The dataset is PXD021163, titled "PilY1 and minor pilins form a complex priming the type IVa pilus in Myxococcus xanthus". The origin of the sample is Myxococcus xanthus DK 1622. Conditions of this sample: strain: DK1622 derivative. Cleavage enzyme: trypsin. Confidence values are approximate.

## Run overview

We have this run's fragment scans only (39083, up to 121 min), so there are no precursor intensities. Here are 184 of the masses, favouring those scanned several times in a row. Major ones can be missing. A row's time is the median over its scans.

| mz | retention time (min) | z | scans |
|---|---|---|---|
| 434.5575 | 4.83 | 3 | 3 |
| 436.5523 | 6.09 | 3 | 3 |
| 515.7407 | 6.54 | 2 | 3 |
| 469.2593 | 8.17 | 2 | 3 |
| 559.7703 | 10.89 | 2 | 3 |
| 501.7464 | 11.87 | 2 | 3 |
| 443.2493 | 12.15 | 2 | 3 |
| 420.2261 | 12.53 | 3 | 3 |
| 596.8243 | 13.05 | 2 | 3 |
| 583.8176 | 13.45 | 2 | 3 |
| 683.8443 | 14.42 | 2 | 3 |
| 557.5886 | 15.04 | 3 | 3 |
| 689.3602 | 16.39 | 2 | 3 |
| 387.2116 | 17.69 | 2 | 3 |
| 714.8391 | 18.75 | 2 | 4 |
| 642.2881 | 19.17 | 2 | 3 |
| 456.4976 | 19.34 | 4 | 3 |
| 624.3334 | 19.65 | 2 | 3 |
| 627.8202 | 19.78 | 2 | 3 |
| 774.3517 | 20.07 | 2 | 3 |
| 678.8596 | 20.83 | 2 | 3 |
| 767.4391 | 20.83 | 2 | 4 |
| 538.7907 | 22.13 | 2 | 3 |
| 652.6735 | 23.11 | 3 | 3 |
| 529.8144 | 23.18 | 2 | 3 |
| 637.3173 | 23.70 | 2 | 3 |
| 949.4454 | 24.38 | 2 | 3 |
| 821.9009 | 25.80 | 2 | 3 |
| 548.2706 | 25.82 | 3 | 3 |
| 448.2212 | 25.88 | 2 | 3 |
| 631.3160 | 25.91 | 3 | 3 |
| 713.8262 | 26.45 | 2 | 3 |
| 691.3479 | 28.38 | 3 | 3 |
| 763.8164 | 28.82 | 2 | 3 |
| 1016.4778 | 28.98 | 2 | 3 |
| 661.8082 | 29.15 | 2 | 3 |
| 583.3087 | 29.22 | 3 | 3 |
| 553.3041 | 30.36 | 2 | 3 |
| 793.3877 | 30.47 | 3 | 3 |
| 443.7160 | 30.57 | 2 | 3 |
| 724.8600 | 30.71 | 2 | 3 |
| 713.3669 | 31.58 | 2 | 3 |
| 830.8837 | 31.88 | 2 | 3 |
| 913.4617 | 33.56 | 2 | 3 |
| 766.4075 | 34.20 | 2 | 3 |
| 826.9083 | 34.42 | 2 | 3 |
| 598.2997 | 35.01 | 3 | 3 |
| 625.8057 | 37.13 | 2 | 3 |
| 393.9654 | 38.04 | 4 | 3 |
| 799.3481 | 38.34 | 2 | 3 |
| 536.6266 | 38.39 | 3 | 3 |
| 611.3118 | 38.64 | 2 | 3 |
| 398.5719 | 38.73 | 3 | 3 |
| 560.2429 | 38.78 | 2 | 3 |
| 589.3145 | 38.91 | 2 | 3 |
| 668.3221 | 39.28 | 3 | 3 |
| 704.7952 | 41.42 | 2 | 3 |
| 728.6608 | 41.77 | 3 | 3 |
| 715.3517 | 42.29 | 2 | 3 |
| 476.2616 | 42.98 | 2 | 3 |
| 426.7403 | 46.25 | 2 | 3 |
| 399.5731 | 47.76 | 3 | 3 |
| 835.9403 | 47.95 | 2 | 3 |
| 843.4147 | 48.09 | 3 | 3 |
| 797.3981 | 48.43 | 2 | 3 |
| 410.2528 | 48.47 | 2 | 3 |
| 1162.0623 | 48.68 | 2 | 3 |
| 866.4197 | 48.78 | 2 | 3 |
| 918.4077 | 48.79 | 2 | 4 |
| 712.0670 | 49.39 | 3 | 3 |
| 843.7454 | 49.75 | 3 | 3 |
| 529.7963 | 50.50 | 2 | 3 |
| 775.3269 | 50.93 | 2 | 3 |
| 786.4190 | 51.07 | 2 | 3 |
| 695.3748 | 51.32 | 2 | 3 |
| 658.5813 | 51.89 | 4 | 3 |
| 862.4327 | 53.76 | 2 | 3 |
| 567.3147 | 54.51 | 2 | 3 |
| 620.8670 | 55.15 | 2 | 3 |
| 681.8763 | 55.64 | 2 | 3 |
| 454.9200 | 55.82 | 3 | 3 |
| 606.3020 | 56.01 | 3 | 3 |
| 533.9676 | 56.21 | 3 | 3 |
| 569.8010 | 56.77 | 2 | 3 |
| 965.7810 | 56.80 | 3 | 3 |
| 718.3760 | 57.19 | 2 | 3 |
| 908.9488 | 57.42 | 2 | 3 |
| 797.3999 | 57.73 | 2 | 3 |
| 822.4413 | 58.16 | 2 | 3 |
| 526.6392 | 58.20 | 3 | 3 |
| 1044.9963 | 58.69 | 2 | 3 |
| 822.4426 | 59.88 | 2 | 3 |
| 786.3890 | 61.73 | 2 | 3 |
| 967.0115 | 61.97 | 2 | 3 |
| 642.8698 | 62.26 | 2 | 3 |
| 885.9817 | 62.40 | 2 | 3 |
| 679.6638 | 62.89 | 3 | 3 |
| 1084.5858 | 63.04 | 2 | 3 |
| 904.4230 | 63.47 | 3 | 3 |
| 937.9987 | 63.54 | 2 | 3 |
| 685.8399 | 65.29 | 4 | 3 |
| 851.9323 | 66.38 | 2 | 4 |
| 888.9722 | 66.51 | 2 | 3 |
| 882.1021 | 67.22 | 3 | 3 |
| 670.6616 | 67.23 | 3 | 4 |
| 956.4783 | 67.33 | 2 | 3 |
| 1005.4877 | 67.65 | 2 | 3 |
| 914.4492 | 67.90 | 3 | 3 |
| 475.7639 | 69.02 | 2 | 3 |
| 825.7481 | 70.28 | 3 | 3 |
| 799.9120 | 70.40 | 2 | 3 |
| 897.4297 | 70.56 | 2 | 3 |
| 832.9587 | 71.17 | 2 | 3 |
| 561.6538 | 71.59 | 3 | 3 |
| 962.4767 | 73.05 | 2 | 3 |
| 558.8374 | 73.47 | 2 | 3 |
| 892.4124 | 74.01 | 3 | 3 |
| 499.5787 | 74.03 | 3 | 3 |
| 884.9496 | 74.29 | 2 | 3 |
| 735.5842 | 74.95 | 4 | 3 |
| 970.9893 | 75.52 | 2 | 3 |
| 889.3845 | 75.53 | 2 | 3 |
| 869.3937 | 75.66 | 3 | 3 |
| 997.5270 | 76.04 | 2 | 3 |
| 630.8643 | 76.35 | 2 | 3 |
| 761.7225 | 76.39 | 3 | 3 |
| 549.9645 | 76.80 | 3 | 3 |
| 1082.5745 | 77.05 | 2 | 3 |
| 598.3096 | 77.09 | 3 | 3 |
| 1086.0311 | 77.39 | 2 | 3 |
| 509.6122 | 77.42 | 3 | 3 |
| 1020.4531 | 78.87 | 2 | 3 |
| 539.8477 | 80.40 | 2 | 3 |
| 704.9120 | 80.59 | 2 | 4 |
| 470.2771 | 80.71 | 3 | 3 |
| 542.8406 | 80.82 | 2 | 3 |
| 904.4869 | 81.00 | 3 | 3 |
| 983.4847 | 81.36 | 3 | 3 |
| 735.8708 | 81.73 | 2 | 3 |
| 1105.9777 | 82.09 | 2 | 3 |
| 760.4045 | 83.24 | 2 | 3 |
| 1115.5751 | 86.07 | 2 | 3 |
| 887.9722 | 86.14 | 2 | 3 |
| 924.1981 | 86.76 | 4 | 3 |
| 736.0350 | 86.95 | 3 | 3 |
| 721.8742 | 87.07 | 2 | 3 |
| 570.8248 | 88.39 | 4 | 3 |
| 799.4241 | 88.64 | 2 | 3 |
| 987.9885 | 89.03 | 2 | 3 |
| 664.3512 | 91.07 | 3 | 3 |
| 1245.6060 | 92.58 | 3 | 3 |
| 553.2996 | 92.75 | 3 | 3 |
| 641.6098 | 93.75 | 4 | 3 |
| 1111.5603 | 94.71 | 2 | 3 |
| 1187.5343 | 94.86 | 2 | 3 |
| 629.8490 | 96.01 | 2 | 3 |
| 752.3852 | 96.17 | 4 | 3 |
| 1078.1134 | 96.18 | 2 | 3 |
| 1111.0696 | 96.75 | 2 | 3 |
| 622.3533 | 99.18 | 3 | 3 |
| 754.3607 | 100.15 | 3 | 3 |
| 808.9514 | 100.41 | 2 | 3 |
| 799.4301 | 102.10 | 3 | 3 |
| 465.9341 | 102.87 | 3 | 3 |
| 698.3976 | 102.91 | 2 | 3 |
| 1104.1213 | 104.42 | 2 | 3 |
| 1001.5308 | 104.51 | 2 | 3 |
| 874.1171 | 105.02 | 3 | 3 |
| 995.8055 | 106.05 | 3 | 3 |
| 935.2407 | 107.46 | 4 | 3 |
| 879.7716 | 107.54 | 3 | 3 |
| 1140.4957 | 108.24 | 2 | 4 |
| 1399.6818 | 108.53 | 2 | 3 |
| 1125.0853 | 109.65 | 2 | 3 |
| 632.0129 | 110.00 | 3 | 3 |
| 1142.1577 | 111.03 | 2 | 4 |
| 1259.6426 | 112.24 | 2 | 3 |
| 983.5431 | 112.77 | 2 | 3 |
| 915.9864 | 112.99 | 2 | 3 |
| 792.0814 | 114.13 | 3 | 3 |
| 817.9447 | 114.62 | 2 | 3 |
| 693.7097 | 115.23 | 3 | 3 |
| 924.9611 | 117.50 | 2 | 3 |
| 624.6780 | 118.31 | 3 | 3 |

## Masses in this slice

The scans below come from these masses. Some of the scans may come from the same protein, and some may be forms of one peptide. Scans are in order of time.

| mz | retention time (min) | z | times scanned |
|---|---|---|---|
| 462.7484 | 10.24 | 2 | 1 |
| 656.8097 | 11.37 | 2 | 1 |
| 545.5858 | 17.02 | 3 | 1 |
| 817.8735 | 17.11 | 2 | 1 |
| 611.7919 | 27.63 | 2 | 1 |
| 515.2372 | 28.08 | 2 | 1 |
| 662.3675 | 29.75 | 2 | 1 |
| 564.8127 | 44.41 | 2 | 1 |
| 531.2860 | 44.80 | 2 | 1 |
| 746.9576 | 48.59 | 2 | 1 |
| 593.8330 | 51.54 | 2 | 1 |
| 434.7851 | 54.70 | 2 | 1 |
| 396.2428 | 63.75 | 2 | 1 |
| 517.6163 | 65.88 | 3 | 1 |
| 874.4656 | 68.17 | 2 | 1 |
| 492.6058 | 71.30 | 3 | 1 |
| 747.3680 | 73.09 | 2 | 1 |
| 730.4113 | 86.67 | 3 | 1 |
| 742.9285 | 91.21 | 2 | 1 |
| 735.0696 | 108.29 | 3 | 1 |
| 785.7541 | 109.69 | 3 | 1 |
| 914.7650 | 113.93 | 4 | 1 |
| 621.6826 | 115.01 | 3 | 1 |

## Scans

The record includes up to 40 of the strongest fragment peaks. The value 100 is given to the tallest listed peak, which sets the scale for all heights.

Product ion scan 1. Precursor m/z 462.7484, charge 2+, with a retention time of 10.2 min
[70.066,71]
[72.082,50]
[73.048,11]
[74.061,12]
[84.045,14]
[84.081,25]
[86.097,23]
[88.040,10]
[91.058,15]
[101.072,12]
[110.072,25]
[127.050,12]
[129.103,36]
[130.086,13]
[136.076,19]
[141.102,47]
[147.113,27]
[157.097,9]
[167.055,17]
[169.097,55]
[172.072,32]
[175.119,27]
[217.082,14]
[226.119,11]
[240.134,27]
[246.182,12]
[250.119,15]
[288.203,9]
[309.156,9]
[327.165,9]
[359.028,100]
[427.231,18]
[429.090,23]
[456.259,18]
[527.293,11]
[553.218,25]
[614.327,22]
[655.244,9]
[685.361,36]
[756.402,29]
Potential peptides:
#1 APAASAPSPR (99%)
Ions assigned: 175.119: y1; 456.259: y4; 527.293: y5; 614.327: y6; 685.361: y7; 756.402: y8; 427.231: y9++; 169.097: b2; 240.134: b3; 141.102: a2; 327.165: int PAAS; 70.066: imm. P

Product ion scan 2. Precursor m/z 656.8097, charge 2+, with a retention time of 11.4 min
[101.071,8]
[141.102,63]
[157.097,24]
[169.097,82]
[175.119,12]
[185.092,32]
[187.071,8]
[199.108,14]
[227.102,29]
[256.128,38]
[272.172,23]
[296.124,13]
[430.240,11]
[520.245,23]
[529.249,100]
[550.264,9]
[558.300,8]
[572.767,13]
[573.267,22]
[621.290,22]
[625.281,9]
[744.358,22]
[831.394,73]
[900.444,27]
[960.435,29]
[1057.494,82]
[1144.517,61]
Potential peptides:
#1 APSPESGEQSAPR (99%)
Ions assigned: 175.119: y1; 272.172: y2; 430.240: y4; 558.300: y5; 744.358: y7; 831.394: y8; 960.435: y9; 1057.494: y10; 529.249: y10++; 1144.517: y11; 572.767: y11++; 621.290: y12++; 169.097: b2; 256.128: b3; 520.245: y10-H2O++; 141.102: a2; 157.097: int PS-CO; 185.092: int PS; 187.071: int GE; 199.108: int PE-CO; 227.102: int PE; 101.071: imm. Q

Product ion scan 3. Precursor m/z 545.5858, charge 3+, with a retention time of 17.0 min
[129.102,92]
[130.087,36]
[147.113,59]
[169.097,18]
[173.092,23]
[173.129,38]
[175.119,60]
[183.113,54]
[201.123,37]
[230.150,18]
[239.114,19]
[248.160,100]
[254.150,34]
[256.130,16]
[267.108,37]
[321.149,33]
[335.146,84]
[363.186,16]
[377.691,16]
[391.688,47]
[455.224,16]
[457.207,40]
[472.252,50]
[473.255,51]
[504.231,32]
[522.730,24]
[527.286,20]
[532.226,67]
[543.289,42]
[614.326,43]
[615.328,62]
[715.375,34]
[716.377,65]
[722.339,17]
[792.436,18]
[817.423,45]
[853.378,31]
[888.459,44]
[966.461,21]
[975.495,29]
Potential peptides:
#1 HEAGHHLMMVEDTK (99%)
Ions assigned: 147.113: y1; 248.160: y2; 363.186: y3; 722.339: y6; 853.378: y7; 966.461: y8; 267.108: b2; 532.226: b5; 335.146: b6++; 391.688: b7++; 457.207: b8++; 522.730: b9++; 129.102: y1-H2O; 130.087: y1-NH3; 230.150: y2-H2O; 173.092: y3-H2O++; 239.114: a2; 504.231: a5
Apparently also in the isolation window: LSATTAAPAER, charge 2, m/z 544.29; its peaks: 175.119: y1; 201.123: b2; 472.252: y4; 543.289: y5; 614.326: y6; 715.375: y7

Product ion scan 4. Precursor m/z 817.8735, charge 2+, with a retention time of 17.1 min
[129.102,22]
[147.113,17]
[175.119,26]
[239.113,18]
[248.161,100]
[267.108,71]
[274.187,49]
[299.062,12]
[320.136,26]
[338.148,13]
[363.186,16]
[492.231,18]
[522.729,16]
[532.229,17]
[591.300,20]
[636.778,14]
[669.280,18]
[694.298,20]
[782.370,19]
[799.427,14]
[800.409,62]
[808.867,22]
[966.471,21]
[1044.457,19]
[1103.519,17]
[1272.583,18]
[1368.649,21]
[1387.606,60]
Same neutral mass as scan 3, at another charge and at about the same time. The peaks in common include that scan's b2, b5, b9++, y1, y2, y3 and y8.
Potential peptides:
#1 HEAGHHLMMVEDTK (99%)
Ions assigned: 147.113: y1; 248.161: y2; 363.186: y3; 492.231: y4; 591.300: y5; 966.471: y8; 1103.519: y9; 1368.649: y12; 267.108: b2; 338.148: b3; 532.229: b5; 669.280: b6; 782.370: b7; 1044.457: b9; 522.729: b9++; 1272.583: b11; 636.778: b11++; 1387.606: b12; 694.298: b12++; 129.102: y1-H2O; 320.136: b3-H2O; 239.113: a2; 808.867: precursor-H2O++

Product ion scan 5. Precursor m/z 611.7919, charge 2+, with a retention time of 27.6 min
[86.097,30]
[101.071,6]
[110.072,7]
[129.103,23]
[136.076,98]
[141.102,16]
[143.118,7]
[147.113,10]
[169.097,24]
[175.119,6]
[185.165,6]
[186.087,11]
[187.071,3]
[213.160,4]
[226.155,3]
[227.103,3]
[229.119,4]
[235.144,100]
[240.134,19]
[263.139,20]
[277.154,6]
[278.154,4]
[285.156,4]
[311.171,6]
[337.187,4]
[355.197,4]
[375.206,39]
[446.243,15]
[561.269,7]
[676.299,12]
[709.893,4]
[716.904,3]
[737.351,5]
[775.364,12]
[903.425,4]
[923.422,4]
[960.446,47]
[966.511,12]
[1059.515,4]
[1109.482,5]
Potential peptides:
#1 YVGQVDDAPMK (99%)
Ions assigned: 147.113: y1; 278.154: y2; 375.206: y3; 446.243: y4; 561.269: y5; 676.299: y6; 775.364: y7; 903.425: y8; 960.446: y9; 1059.515: y10; 263.139: b2; 129.103: y1-H2O; 235.144: a2; 141.102: int AP-CO; 169.097: int AP; 186.087: int GQ; 187.071: int DA; 285.156: int VGQ; 101.071: imm. Q; 136.076: imm. Y

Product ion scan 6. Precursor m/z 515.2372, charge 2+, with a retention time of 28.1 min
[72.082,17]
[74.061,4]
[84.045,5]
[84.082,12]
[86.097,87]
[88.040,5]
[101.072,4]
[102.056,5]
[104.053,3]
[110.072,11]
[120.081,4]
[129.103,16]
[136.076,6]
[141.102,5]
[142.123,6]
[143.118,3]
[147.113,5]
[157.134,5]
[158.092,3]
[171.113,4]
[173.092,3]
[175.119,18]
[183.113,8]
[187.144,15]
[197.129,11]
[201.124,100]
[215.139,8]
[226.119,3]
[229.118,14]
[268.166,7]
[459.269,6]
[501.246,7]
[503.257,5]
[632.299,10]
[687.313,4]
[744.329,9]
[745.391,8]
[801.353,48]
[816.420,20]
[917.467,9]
Potential peptides:
#1 DLGGGEYYR (99%)
Ions assigned: 175.119: y1; 501.246: y3; 687.313: y5; 744.329: y6; 801.353: y7; 229.118: b2; 158.092: y1-NH3; 88.040: a1; 201.124: a2; 143.118: int LG-CO; 171.113: int LG; 84.045: imm. E-H2O; 86.097: imm. L/I; 102.056: imm. E; 136.076: imm. Y

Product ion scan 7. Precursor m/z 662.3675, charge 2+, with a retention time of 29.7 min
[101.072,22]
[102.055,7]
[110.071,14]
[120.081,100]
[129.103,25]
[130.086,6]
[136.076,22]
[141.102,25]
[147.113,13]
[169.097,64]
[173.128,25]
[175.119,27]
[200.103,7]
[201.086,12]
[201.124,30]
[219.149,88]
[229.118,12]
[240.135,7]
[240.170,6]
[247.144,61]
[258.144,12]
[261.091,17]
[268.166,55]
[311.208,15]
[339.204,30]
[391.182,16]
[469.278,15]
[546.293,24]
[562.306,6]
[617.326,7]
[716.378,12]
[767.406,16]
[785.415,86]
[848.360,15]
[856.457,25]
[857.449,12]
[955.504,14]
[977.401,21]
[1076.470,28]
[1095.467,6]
Potential peptides:
#1 TVPAVAPAAPSASGK (99%)
Ions assigned: 147.113: y1; 546.293: y6; 617.326: y7; 785.415: y9; 856.457: y10; 955.504: y11; 562.306: y13++; 201.124: b2; 129.103: y1-H2O; 130.086: y1-NH3; 767.406: y9-H2O; 173.128: a2; 240.135: int APA; 268.166: int VPA; 339.204: int PAVA

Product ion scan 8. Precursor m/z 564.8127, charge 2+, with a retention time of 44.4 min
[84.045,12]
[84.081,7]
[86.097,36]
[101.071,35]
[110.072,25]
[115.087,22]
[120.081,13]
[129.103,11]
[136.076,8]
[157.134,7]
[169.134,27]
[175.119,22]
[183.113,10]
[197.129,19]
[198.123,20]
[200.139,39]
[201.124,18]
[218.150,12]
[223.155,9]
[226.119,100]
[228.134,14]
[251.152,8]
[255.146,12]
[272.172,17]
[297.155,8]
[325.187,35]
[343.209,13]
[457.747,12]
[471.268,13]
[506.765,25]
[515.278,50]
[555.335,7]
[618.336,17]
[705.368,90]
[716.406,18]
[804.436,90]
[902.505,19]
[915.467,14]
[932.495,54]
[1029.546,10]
Potential peptides:
#1 VPQVSFQAPR (99%)
Ions assigned: 175.119: y1; 272.172: y2; 343.209: y3; 471.268: y4; 618.336: y5; 705.368: y6; 804.436: y7; 932.495: y8; 1029.546: y9; 515.278: y9++; 197.129: b2; 325.187: b3; 255.146: y2-NH3; 915.467: y8-NH3; 457.747: y8-H2O++; 506.765: y9-NH3++; 169.134: a2; 198.123: int PQ-CO; 200.139: int QV-CO; 226.119: int PQ; 228.134: int QV; 297.155: int QAP; 84.045: imm. Q-NH3; 101.071: imm. Q; 120.081: imm. F

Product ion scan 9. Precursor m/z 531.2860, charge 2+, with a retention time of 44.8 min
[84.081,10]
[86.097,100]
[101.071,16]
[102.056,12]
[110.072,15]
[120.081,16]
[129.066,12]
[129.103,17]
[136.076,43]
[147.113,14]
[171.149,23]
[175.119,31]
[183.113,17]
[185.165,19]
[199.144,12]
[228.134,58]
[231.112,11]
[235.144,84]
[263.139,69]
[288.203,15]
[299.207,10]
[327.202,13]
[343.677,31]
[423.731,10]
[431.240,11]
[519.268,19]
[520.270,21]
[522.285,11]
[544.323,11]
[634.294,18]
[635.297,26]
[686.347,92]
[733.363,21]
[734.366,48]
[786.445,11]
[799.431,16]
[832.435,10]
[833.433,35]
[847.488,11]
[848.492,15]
Potential peptides:
#1 YVIPGDEIR (99%)
Ions assigned: 175.119: y1; 288.203: y2; 686.347: y6; 343.677: y6++; 799.431: y7; 263.139: b2; 235.144: a2; 522.285: precursor-H2O++; 86.097: imm. L/I; 102.056: imm. E; 136.076: imm. Y

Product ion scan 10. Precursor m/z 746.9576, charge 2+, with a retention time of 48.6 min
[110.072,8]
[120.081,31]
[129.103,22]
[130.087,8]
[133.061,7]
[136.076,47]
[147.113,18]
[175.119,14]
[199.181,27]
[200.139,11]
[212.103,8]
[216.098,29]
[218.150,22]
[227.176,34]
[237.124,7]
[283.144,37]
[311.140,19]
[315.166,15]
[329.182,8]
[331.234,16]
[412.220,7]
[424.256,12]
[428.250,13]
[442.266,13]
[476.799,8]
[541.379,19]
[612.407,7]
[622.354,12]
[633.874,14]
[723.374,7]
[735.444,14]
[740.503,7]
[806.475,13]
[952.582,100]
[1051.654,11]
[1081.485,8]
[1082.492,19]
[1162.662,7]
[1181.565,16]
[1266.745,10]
Potential peptides:
#1 LLSQVPDKAPIIAK (99%)
Ions assigned: 147.113: y1; 218.150: y2; 331.234: y3; 612.407: y6; 740.503: y7; 952.582: y9; 476.799: y9++; 1051.654: y10; 1266.745: y12; 633.874: y12++; 227.176: b2; 442.266: b4; 129.103: y1-H2O; 130.087: y1-NH3; 200.139: y2-H2O; 424.256: b4-H2O; 199.181: a2; 216.098: int SQ; 315.166: int SQV; 329.182: int LSQ; 412.220: int SQVP; 428.250: int LSQV; 622.354: int PDKAPI

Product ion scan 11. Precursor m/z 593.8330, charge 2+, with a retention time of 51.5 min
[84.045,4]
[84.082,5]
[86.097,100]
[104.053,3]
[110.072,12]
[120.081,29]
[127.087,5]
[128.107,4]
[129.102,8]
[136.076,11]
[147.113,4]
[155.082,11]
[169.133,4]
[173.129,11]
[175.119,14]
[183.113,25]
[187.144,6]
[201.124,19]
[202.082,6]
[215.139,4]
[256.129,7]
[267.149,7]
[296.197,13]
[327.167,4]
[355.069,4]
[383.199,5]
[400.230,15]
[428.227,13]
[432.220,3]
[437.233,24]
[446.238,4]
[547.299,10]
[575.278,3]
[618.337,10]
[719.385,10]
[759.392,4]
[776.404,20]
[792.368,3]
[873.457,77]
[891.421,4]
Potential peptides:
#1 VTIPGTAFPQR (99%)
Ions assigned: 175.119: y1; 400.230: y3; 547.299: y4; 618.337: y5; 719.385: y6; 776.404: y7; 873.457: y8; 437.233: y8++; 201.124: b2; 428.227: y8-H2O++; 183.113: b2-H2O; 296.197: b3-H2O; 173.129: a2; 127.087: int PG-CO; 155.082: int PG; 187.144: int TI-CO; 215.139: int TI; 256.129: int PGT; 327.167: int PGTA; 84.045: imm. Q-NH3; 86.097: imm. L/I; 120.081: imm. F

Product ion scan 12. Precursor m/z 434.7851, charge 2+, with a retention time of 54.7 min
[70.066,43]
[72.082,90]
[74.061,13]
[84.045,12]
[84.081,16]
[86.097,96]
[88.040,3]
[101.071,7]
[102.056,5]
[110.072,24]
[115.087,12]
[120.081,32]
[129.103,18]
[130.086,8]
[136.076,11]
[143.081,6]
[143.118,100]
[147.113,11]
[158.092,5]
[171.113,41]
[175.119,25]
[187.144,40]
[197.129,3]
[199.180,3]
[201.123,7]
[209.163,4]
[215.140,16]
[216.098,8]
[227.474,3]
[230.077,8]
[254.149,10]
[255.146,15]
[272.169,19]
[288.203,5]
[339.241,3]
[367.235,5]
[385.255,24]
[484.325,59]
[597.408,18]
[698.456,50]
Potential peptides:
#1 AVTLVLPR (99%)
Ions assigned: 175.119: y1; 272.169: y2; 385.255: y3; 484.325: y4; 698.456: y6; 171.113: b2; 158.092: y1-NH3; 255.146: y2-NH3; 254.149: b3-H2O; 367.235: b4-H2O; 143.118: a2; 187.144: int TL-CO; 197.129: int TL-H2O; 201.123: int VT; 215.140: int TL; 70.066: imm. P; 72.082: imm. V; 74.061: imm. T; 86.097: imm. L/I

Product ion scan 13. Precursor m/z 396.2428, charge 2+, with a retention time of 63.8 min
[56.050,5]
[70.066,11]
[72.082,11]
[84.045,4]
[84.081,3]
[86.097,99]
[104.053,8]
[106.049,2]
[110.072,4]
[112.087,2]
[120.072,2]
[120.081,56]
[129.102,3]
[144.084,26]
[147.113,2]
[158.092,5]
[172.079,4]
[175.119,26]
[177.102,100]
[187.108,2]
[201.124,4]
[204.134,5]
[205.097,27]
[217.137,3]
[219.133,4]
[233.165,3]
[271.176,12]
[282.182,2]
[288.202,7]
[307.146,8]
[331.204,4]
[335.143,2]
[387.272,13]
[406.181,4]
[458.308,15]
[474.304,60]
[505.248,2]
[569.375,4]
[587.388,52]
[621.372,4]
Potential peptides:
#1 GFLSVLR (99%)
Ions assigned: 175.119: y1; 288.202: y2; 387.272: y3; 474.304: y4; 587.388: y5; 205.097: b2; 158.092: y1-NH3; 271.176: y2-NH3; 569.375: y5-H2O; 177.102: a2; 187.108: int SV; 201.124: int LS; 72.082: imm. V; 86.097: imm. L/I; 112.087: imm. R-NH3; 120.081: imm. F

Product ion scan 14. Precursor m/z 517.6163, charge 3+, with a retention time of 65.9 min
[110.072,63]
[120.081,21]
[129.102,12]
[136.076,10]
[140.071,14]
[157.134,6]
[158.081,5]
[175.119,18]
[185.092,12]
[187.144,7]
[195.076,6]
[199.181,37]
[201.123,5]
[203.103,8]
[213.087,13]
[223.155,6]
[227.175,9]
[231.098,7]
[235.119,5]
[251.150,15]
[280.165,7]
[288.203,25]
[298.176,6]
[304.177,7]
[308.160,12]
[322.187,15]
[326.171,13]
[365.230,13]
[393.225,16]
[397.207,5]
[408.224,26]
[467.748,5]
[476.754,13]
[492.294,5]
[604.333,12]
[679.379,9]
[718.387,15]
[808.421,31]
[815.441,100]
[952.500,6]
Potential peptides:
#1 ETIAALHPPEGFLR (99%)
Ions assigned: 175.119: y1; 288.203: y2; 492.294: y4; 718.387: y6; 815.441: y7; 408.224: y7++; 952.500: y8; 476.754: y8++; 604.333: y11++; 231.098: b2; 467.748: y8-H2O++; 213.087: b2-H2O; 326.171: b3-H2O; 397.207: b4-H2O; 203.103: a2; 223.155: int LH-CO; 235.119: int HP; 251.150: int LH; 322.187: int ALH; 393.225: int AALH; 110.072: imm. H; 120.081: imm. F

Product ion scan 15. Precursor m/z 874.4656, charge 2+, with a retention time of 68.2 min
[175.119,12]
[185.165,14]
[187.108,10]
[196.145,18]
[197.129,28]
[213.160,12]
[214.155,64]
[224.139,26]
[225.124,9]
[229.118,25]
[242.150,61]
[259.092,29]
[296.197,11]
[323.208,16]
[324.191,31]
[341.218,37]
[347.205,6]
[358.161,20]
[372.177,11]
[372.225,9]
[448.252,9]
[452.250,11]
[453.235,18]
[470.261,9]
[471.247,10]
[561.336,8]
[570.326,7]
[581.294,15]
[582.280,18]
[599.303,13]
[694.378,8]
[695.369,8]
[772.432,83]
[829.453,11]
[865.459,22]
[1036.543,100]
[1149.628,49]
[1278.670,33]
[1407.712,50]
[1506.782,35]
Potential peptides:
#1 QLVEELYTPNLTATR (99%)
Ions assigned: 175.119: y1; 347.205: y3; 448.252: y4; 561.336: y5; 772.432: y7; 1036.543: y9; 1149.628: y10; 1278.670: y11; 1407.712: y12; 1506.782: y13; 242.150: b2; 341.218: b3; 470.261: b4; 599.303: b5; 224.139: b2-H2O; 225.124: b2-NH3; 323.208: b3-H2O; 324.191: b3-NH3; 452.250: b4-H2O; 453.235: b4-NH3; 581.294: b5-H2O; 582.280: b5-NH3; 694.378: b6-H2O; 214.155: a2; 865.459: precursor-H2O++; 185.165: int LV-CO; 213.160: int LV; 229.118: int VE; 259.092: int EE; 358.161: int VEE; 372.177: int EEL; 471.247: int LVEE

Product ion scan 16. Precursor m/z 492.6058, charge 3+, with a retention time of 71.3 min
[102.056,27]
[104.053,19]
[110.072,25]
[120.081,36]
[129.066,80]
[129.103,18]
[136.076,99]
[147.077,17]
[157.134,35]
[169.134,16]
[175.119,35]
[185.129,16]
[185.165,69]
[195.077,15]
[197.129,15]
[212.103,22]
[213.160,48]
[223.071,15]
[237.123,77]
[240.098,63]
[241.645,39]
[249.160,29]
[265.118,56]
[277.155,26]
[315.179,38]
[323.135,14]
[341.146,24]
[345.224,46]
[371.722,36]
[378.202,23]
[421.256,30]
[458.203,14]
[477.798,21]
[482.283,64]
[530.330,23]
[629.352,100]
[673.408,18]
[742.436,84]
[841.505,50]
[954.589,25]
Potential peptides:
#1 EQTYLVIFHAVR (99%)
Ions assigned: 175.119: y1; 345.224: y3; 482.283: y4; 241.645: y4++; 629.352: y5; 315.179: y5++; 742.436: y6; 371.722: y6++; 841.505: y7; 421.256: y7++; 954.589: y8; 477.798: y8++; 240.098: b2-H2O; 341.146: b3-H2O; 102.056: a1; 185.165: int LV-CO; 213.160: int LV; 237.123: int TY-CO; 249.160: int YL-CO; 265.118: int TY; 277.155: int YL; 378.202: int TYL; 110.072: imm. H; 120.081: imm. F; 136.076: imm. Y

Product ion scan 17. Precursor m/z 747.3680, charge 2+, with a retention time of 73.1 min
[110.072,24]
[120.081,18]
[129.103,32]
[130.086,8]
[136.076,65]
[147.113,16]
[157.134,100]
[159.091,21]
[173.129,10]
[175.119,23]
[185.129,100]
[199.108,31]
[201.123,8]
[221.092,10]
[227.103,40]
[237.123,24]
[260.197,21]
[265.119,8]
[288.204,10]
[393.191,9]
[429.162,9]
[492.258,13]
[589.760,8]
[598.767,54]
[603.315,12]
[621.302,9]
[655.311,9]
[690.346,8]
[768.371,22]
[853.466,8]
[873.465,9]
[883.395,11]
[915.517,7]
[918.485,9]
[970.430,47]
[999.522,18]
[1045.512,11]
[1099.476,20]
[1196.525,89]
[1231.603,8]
Potential peptides:
#1 ALLPESDFEVMSR (99%)
Ions assigned: 175.119: y1; 393.191: y3; 492.258: y4; 621.302: y5; 768.371: y6; 883.395: y7; 970.430: y8; 1099.476: y9; 1196.525: y10; 598.767: y10++; 655.311: y11++; 185.129: b2; 589.760: y10-H2O++; 157.134: a2; 199.108: int PE-CO; 227.103: int PE; 429.162: int PESD; 120.081: imm. F

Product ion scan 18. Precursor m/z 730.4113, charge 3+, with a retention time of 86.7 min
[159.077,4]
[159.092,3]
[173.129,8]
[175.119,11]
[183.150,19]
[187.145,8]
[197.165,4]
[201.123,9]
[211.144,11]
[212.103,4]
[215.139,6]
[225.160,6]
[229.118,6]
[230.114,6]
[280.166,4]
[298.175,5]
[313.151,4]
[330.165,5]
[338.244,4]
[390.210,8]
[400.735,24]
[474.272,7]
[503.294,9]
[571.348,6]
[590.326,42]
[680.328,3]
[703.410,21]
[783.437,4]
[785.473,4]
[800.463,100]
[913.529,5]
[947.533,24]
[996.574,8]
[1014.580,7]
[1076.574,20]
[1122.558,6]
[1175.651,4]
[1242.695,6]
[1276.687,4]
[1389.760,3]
Potential peptides:
#1 IKDITLTGATVEFPLSITNR (99%)
Ions assigned: 175.119: y1; 390.210: y3; 503.294: y4; 590.326: y5; 703.410: y6; 800.463: y7; 400.735: y7++; 947.533: y8; 474.272: y8++; 1076.574: y9; 1175.651: y10; 1276.687: y11; 571.348: b5; 785.473: b7; 913.529: b9; 1014.580: b10; 1242.695: b12; 1389.760: b13; 783.437: y7-NH3; 225.160: b2-NH3; 996.574: b10-H2O; 159.077: int TG; 173.129: int TV-CO; 183.150: int PL-CO; 187.145: int IT-CO; 201.123: int TV; 211.144: int PL; 212.103: int TGA-H2O; 215.139: int IT; 229.118: int DI; 230.114: int TGA; 280.166: int PLS-H2O; 298.175: int PLS; 330.165: int DIT

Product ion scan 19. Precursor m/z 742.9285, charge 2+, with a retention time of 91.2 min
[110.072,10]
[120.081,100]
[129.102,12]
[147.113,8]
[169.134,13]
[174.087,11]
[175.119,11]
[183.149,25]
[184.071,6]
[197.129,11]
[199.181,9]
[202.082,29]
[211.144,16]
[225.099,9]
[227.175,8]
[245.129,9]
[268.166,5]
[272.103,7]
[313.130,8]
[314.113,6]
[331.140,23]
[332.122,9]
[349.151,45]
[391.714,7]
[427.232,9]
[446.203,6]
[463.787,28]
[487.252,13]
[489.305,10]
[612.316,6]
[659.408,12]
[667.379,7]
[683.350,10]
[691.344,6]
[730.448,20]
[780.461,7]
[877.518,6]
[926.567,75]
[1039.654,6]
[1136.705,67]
Potential peptides:
#1 NSFPLPVAGITGALK (99%)
Ions assigned: 147.113: y1; 489.305: y5; 659.408: y7; 730.448: y8; 926.567: y10; 463.787: y10++; 1039.654: y11; 1136.705: y12; 202.082: b2; 349.151: b3; 446.203: b4; 129.102: y1-H2O; 184.071: b2-H2O; 331.140: b3-H2O; 332.122: b3-NH3; 174.087: a2; 169.134: int PV-CO; 183.149: int PL-CO; 197.129: int PV; 211.144: int PL; 245.129: int FP; 268.166: int PVA; 120.081: imm. F

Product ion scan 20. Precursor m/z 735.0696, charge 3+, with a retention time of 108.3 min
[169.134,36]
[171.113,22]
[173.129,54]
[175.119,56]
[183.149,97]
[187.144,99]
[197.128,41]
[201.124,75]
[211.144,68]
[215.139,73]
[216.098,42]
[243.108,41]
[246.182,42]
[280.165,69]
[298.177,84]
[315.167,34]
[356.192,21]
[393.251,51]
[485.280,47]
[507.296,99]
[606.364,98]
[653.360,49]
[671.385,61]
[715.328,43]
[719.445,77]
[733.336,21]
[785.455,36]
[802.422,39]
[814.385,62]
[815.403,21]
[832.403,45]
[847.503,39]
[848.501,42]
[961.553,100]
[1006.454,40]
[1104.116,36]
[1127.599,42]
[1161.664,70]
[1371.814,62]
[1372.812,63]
Potential peptides:
#1 LTSESQSVPLSLNQLVNFVK (99%)
Ions assigned: 246.182: y2; 393.251: y3; 197.128: y3++; 507.296: y4; 606.364: y5; 719.445: y6; 847.503: y7; 961.553: y8; 1161.664: y10; 1371.814: y12; 215.139: b2; 733.336: b7; 832.403: b8; 715.328: b7-H2O; 814.385: b8-H2O; 187.144: a2; 173.129: int LS-CO; 183.149: int PL-CO; 201.124: int LS; 211.144: int PL; 216.098: int SQ; 243.108: int NQ; 280.165: int PLS-H2O; 298.177: int PLS; 315.167: int QSV; 356.192: int LNQ; 653.360: int PLSLNQ; 848.501: y7 13C; 1372.812: y12 13C

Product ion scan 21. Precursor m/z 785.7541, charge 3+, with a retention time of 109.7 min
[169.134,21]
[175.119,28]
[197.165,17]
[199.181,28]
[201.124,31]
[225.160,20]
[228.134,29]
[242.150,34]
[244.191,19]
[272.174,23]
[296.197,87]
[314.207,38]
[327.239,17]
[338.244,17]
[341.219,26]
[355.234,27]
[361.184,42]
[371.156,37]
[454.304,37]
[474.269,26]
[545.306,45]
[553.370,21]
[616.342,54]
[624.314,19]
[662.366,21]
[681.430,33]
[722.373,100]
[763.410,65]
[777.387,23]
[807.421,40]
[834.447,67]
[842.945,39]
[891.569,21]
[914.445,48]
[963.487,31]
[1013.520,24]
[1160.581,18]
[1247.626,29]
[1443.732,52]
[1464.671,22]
Potential peptides:
#1 VAGLLVQPLPSADMEAFAALGER (99%)
Ions assigned: 175.119: y1; 361.184: y3; 474.269: y4; 545.306: y5; 616.342: y6; 763.410: y7; 834.447: y8; 963.487: y9; 1464.671: y14; 228.134: b3; 341.219: b4; 454.304: b5; 553.370: b6; 681.430: b7; 891.569: b9; 242.150: int AGL; 355.234: int AGLL; 371.156: int PSAD

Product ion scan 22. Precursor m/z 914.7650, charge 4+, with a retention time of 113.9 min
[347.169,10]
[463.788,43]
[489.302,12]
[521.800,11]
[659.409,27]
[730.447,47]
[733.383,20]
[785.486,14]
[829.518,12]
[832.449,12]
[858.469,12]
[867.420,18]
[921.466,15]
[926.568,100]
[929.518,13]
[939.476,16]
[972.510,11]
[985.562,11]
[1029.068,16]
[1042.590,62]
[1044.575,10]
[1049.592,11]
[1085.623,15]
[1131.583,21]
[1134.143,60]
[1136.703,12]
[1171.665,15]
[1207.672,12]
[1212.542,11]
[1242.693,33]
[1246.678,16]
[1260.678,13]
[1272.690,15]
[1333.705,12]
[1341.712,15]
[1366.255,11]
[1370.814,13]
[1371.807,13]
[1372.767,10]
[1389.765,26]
Potential peptides:
#1 IKDITLTGATVEFPLSITNRN[Deamidated]SFPLPVAGITGALK (45%)
#2 IKDITLTGATVEFPLSITN[Deamidated]RNSFPLPVAGITGALK (40%)
Ions assigned (top candidate): 489.302: y5; 659.409: y7; 730.447: y8; 829.518: y9; 926.568: y10; 463.788: y10++; 1136.703: y12; 1370.814: y14; 985.562: y19++; 1029.068: y20++; 1085.623: y21++; 1134.143: y22++; 1207.672: y23++; 785.486: b7; 1242.693: b12; 1389.765: b13; 1260.678: b23++; 1371.807: y14 13C

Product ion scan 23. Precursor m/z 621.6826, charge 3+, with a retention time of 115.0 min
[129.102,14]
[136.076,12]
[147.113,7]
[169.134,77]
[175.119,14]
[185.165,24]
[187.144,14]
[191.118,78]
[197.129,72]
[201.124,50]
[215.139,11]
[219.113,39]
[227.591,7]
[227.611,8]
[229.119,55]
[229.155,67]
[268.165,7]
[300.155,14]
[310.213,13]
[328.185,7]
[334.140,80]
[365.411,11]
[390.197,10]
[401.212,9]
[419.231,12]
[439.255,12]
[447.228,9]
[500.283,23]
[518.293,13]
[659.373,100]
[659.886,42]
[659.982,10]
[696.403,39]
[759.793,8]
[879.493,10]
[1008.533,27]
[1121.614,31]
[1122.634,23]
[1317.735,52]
Potential peptides:
#1 FADIVPVLETFLKQDK (99%)
Ions assigned: 147.113: y1; 390.197: y3; 518.293: y4; 879.493: y7; 1008.533: y8; 1121.614: y9; 1317.735: y11; 659.373: y11++; 219.113: b2; 334.140: b3; 447.228: b4; 129.102: y1-H2O; 500.283: y4-H2O; 191.118: a2; 419.231: a4; 169.134: int VP-CO; 197.129: int VP; 201.124: int DI-CO; 229.119: int DI; 300.155: int ADI; 310.213: int IVP; 328.185: int DIV; 439.255: int PVLE

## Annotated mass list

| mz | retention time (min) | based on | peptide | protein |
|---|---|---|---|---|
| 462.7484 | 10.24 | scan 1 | APAASAPSPR | Cytochrome c family protein (Q1DBW0) |
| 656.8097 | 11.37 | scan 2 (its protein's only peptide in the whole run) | APSPESGEQSAPR | Lipoprotein (Q1DCD1) (rests on one peptide) |
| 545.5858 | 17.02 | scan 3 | HEAGHHLMMVEDTK | Iron-containing redox enzyme family protein (Q1D6J5) |
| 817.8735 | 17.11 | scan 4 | HEAGHHLMMVEDTK | Iron-containing redox enzyme family protein (Q1D6J5) |
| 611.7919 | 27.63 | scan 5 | YVGQVDDAPMK | Lipoprotein (Q1D8T4) |
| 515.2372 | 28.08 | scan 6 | DLGGGEYYR | Hsp33 family protein (Q1DDE0) |
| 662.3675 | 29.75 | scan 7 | TVPAVAPAAPSASGK | Cytochrome c family protein (Q1DBW0) |
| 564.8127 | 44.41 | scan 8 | VPQVSFQAPR | Late embryogenesis abundant-like protein (Q1CXC7) |
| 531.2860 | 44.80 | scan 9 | YVIPGDEIR | Hsp33 family protein (Q1DDE0) |
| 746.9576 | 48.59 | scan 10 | LLSQVPDKAPIIAK | Iron-containing redox enzyme family protein (Q1D6J5) |
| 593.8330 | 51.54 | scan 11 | VTIPGTAFPQR | Lipoprotein (Q1D8T4) |
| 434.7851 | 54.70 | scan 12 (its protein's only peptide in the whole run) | AVTLVLPR | Membrane protein (Q1D4Z2) (rests on one peptide) |
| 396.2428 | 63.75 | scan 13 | GFLSVLR | Hsp33 family protein (Q1DDE0) |
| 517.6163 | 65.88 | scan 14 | ETIAALHPPEGFLR | Lipoprotein (Q1D8T4) |
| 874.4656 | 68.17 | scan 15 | QLVEELYTPNLTATR | Iron-containing redox enzyme family protein (Q1D6J5) |
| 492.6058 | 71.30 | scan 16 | EQTYLVIFHAVR | Lipoprotein (Q1D8T4) |
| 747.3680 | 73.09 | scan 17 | ALLPESDFEVMSR | Hsp33 family protein (Q1DDE0) |
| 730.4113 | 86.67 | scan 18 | IKDITLTGATVEFPLSITNR | Late embryogenesis abundant-like protein (Q1CXC7) |
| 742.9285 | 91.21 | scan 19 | NSFPLPVAGITGALK | Late embryogenesis abundant-like protein (Q1CXC7) |
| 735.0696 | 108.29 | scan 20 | LTSESQSVPLSLNQLVNFVK | Late embryogenesis abundant-like protein (Q1CXC7) |
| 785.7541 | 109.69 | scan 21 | VAGLLVQPLPSADMEAFAALGER | Hsp33 family protein (Q1DDE0) |
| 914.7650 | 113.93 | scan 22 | IKDITLTGATVEFPLSITNRN[Deamidated]SFPLPVAGITGALK (site uncertain) | Late embryogenesis abundant-like protein (Q1CXC7) |
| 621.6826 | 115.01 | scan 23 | FADIVPVLETFLKQDK | Late embryogenesis abundant-like protein (Q1CXC7) |

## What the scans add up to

- Scans 1 and 7: 2 peptides of Cytochrome c family protein (MXAN_1611, Q1DBW0). These scans cover residues 27-36 and 310-324 of its 324 residues.
- Scans 3, 4, 10 and 15: 3 peptides of Iron-containing redox enzyme family protein (MXAN_3534, Q1D6J5). These scans cover residues 6-20, 89-102 and 207-220 of its 250 residues.
- Scans 5, 11, 14 and 16: 4 peptides of Lipoprotein (MXAN_2722, Q1D8T4). These scans cover residues 168-192 and 258-280 of its 308 residues.
- Scans 6, 9, 13, 17 and 21: 5 peptides of Hsp33 family protein (MXAN_1073, Q1DDE0). These scans cover residues 114-129, 174-196, 219-231 and 278-286 of its 294 residues.
- Scans 8, 18, 19, 20, 22 and 23: 6 peptides of Late embryogenesis abundant-like protein (MXAN_6829, Q1CXC7). These scans cover residues 88-103, 136-180 and 237-256 of its 256 residues.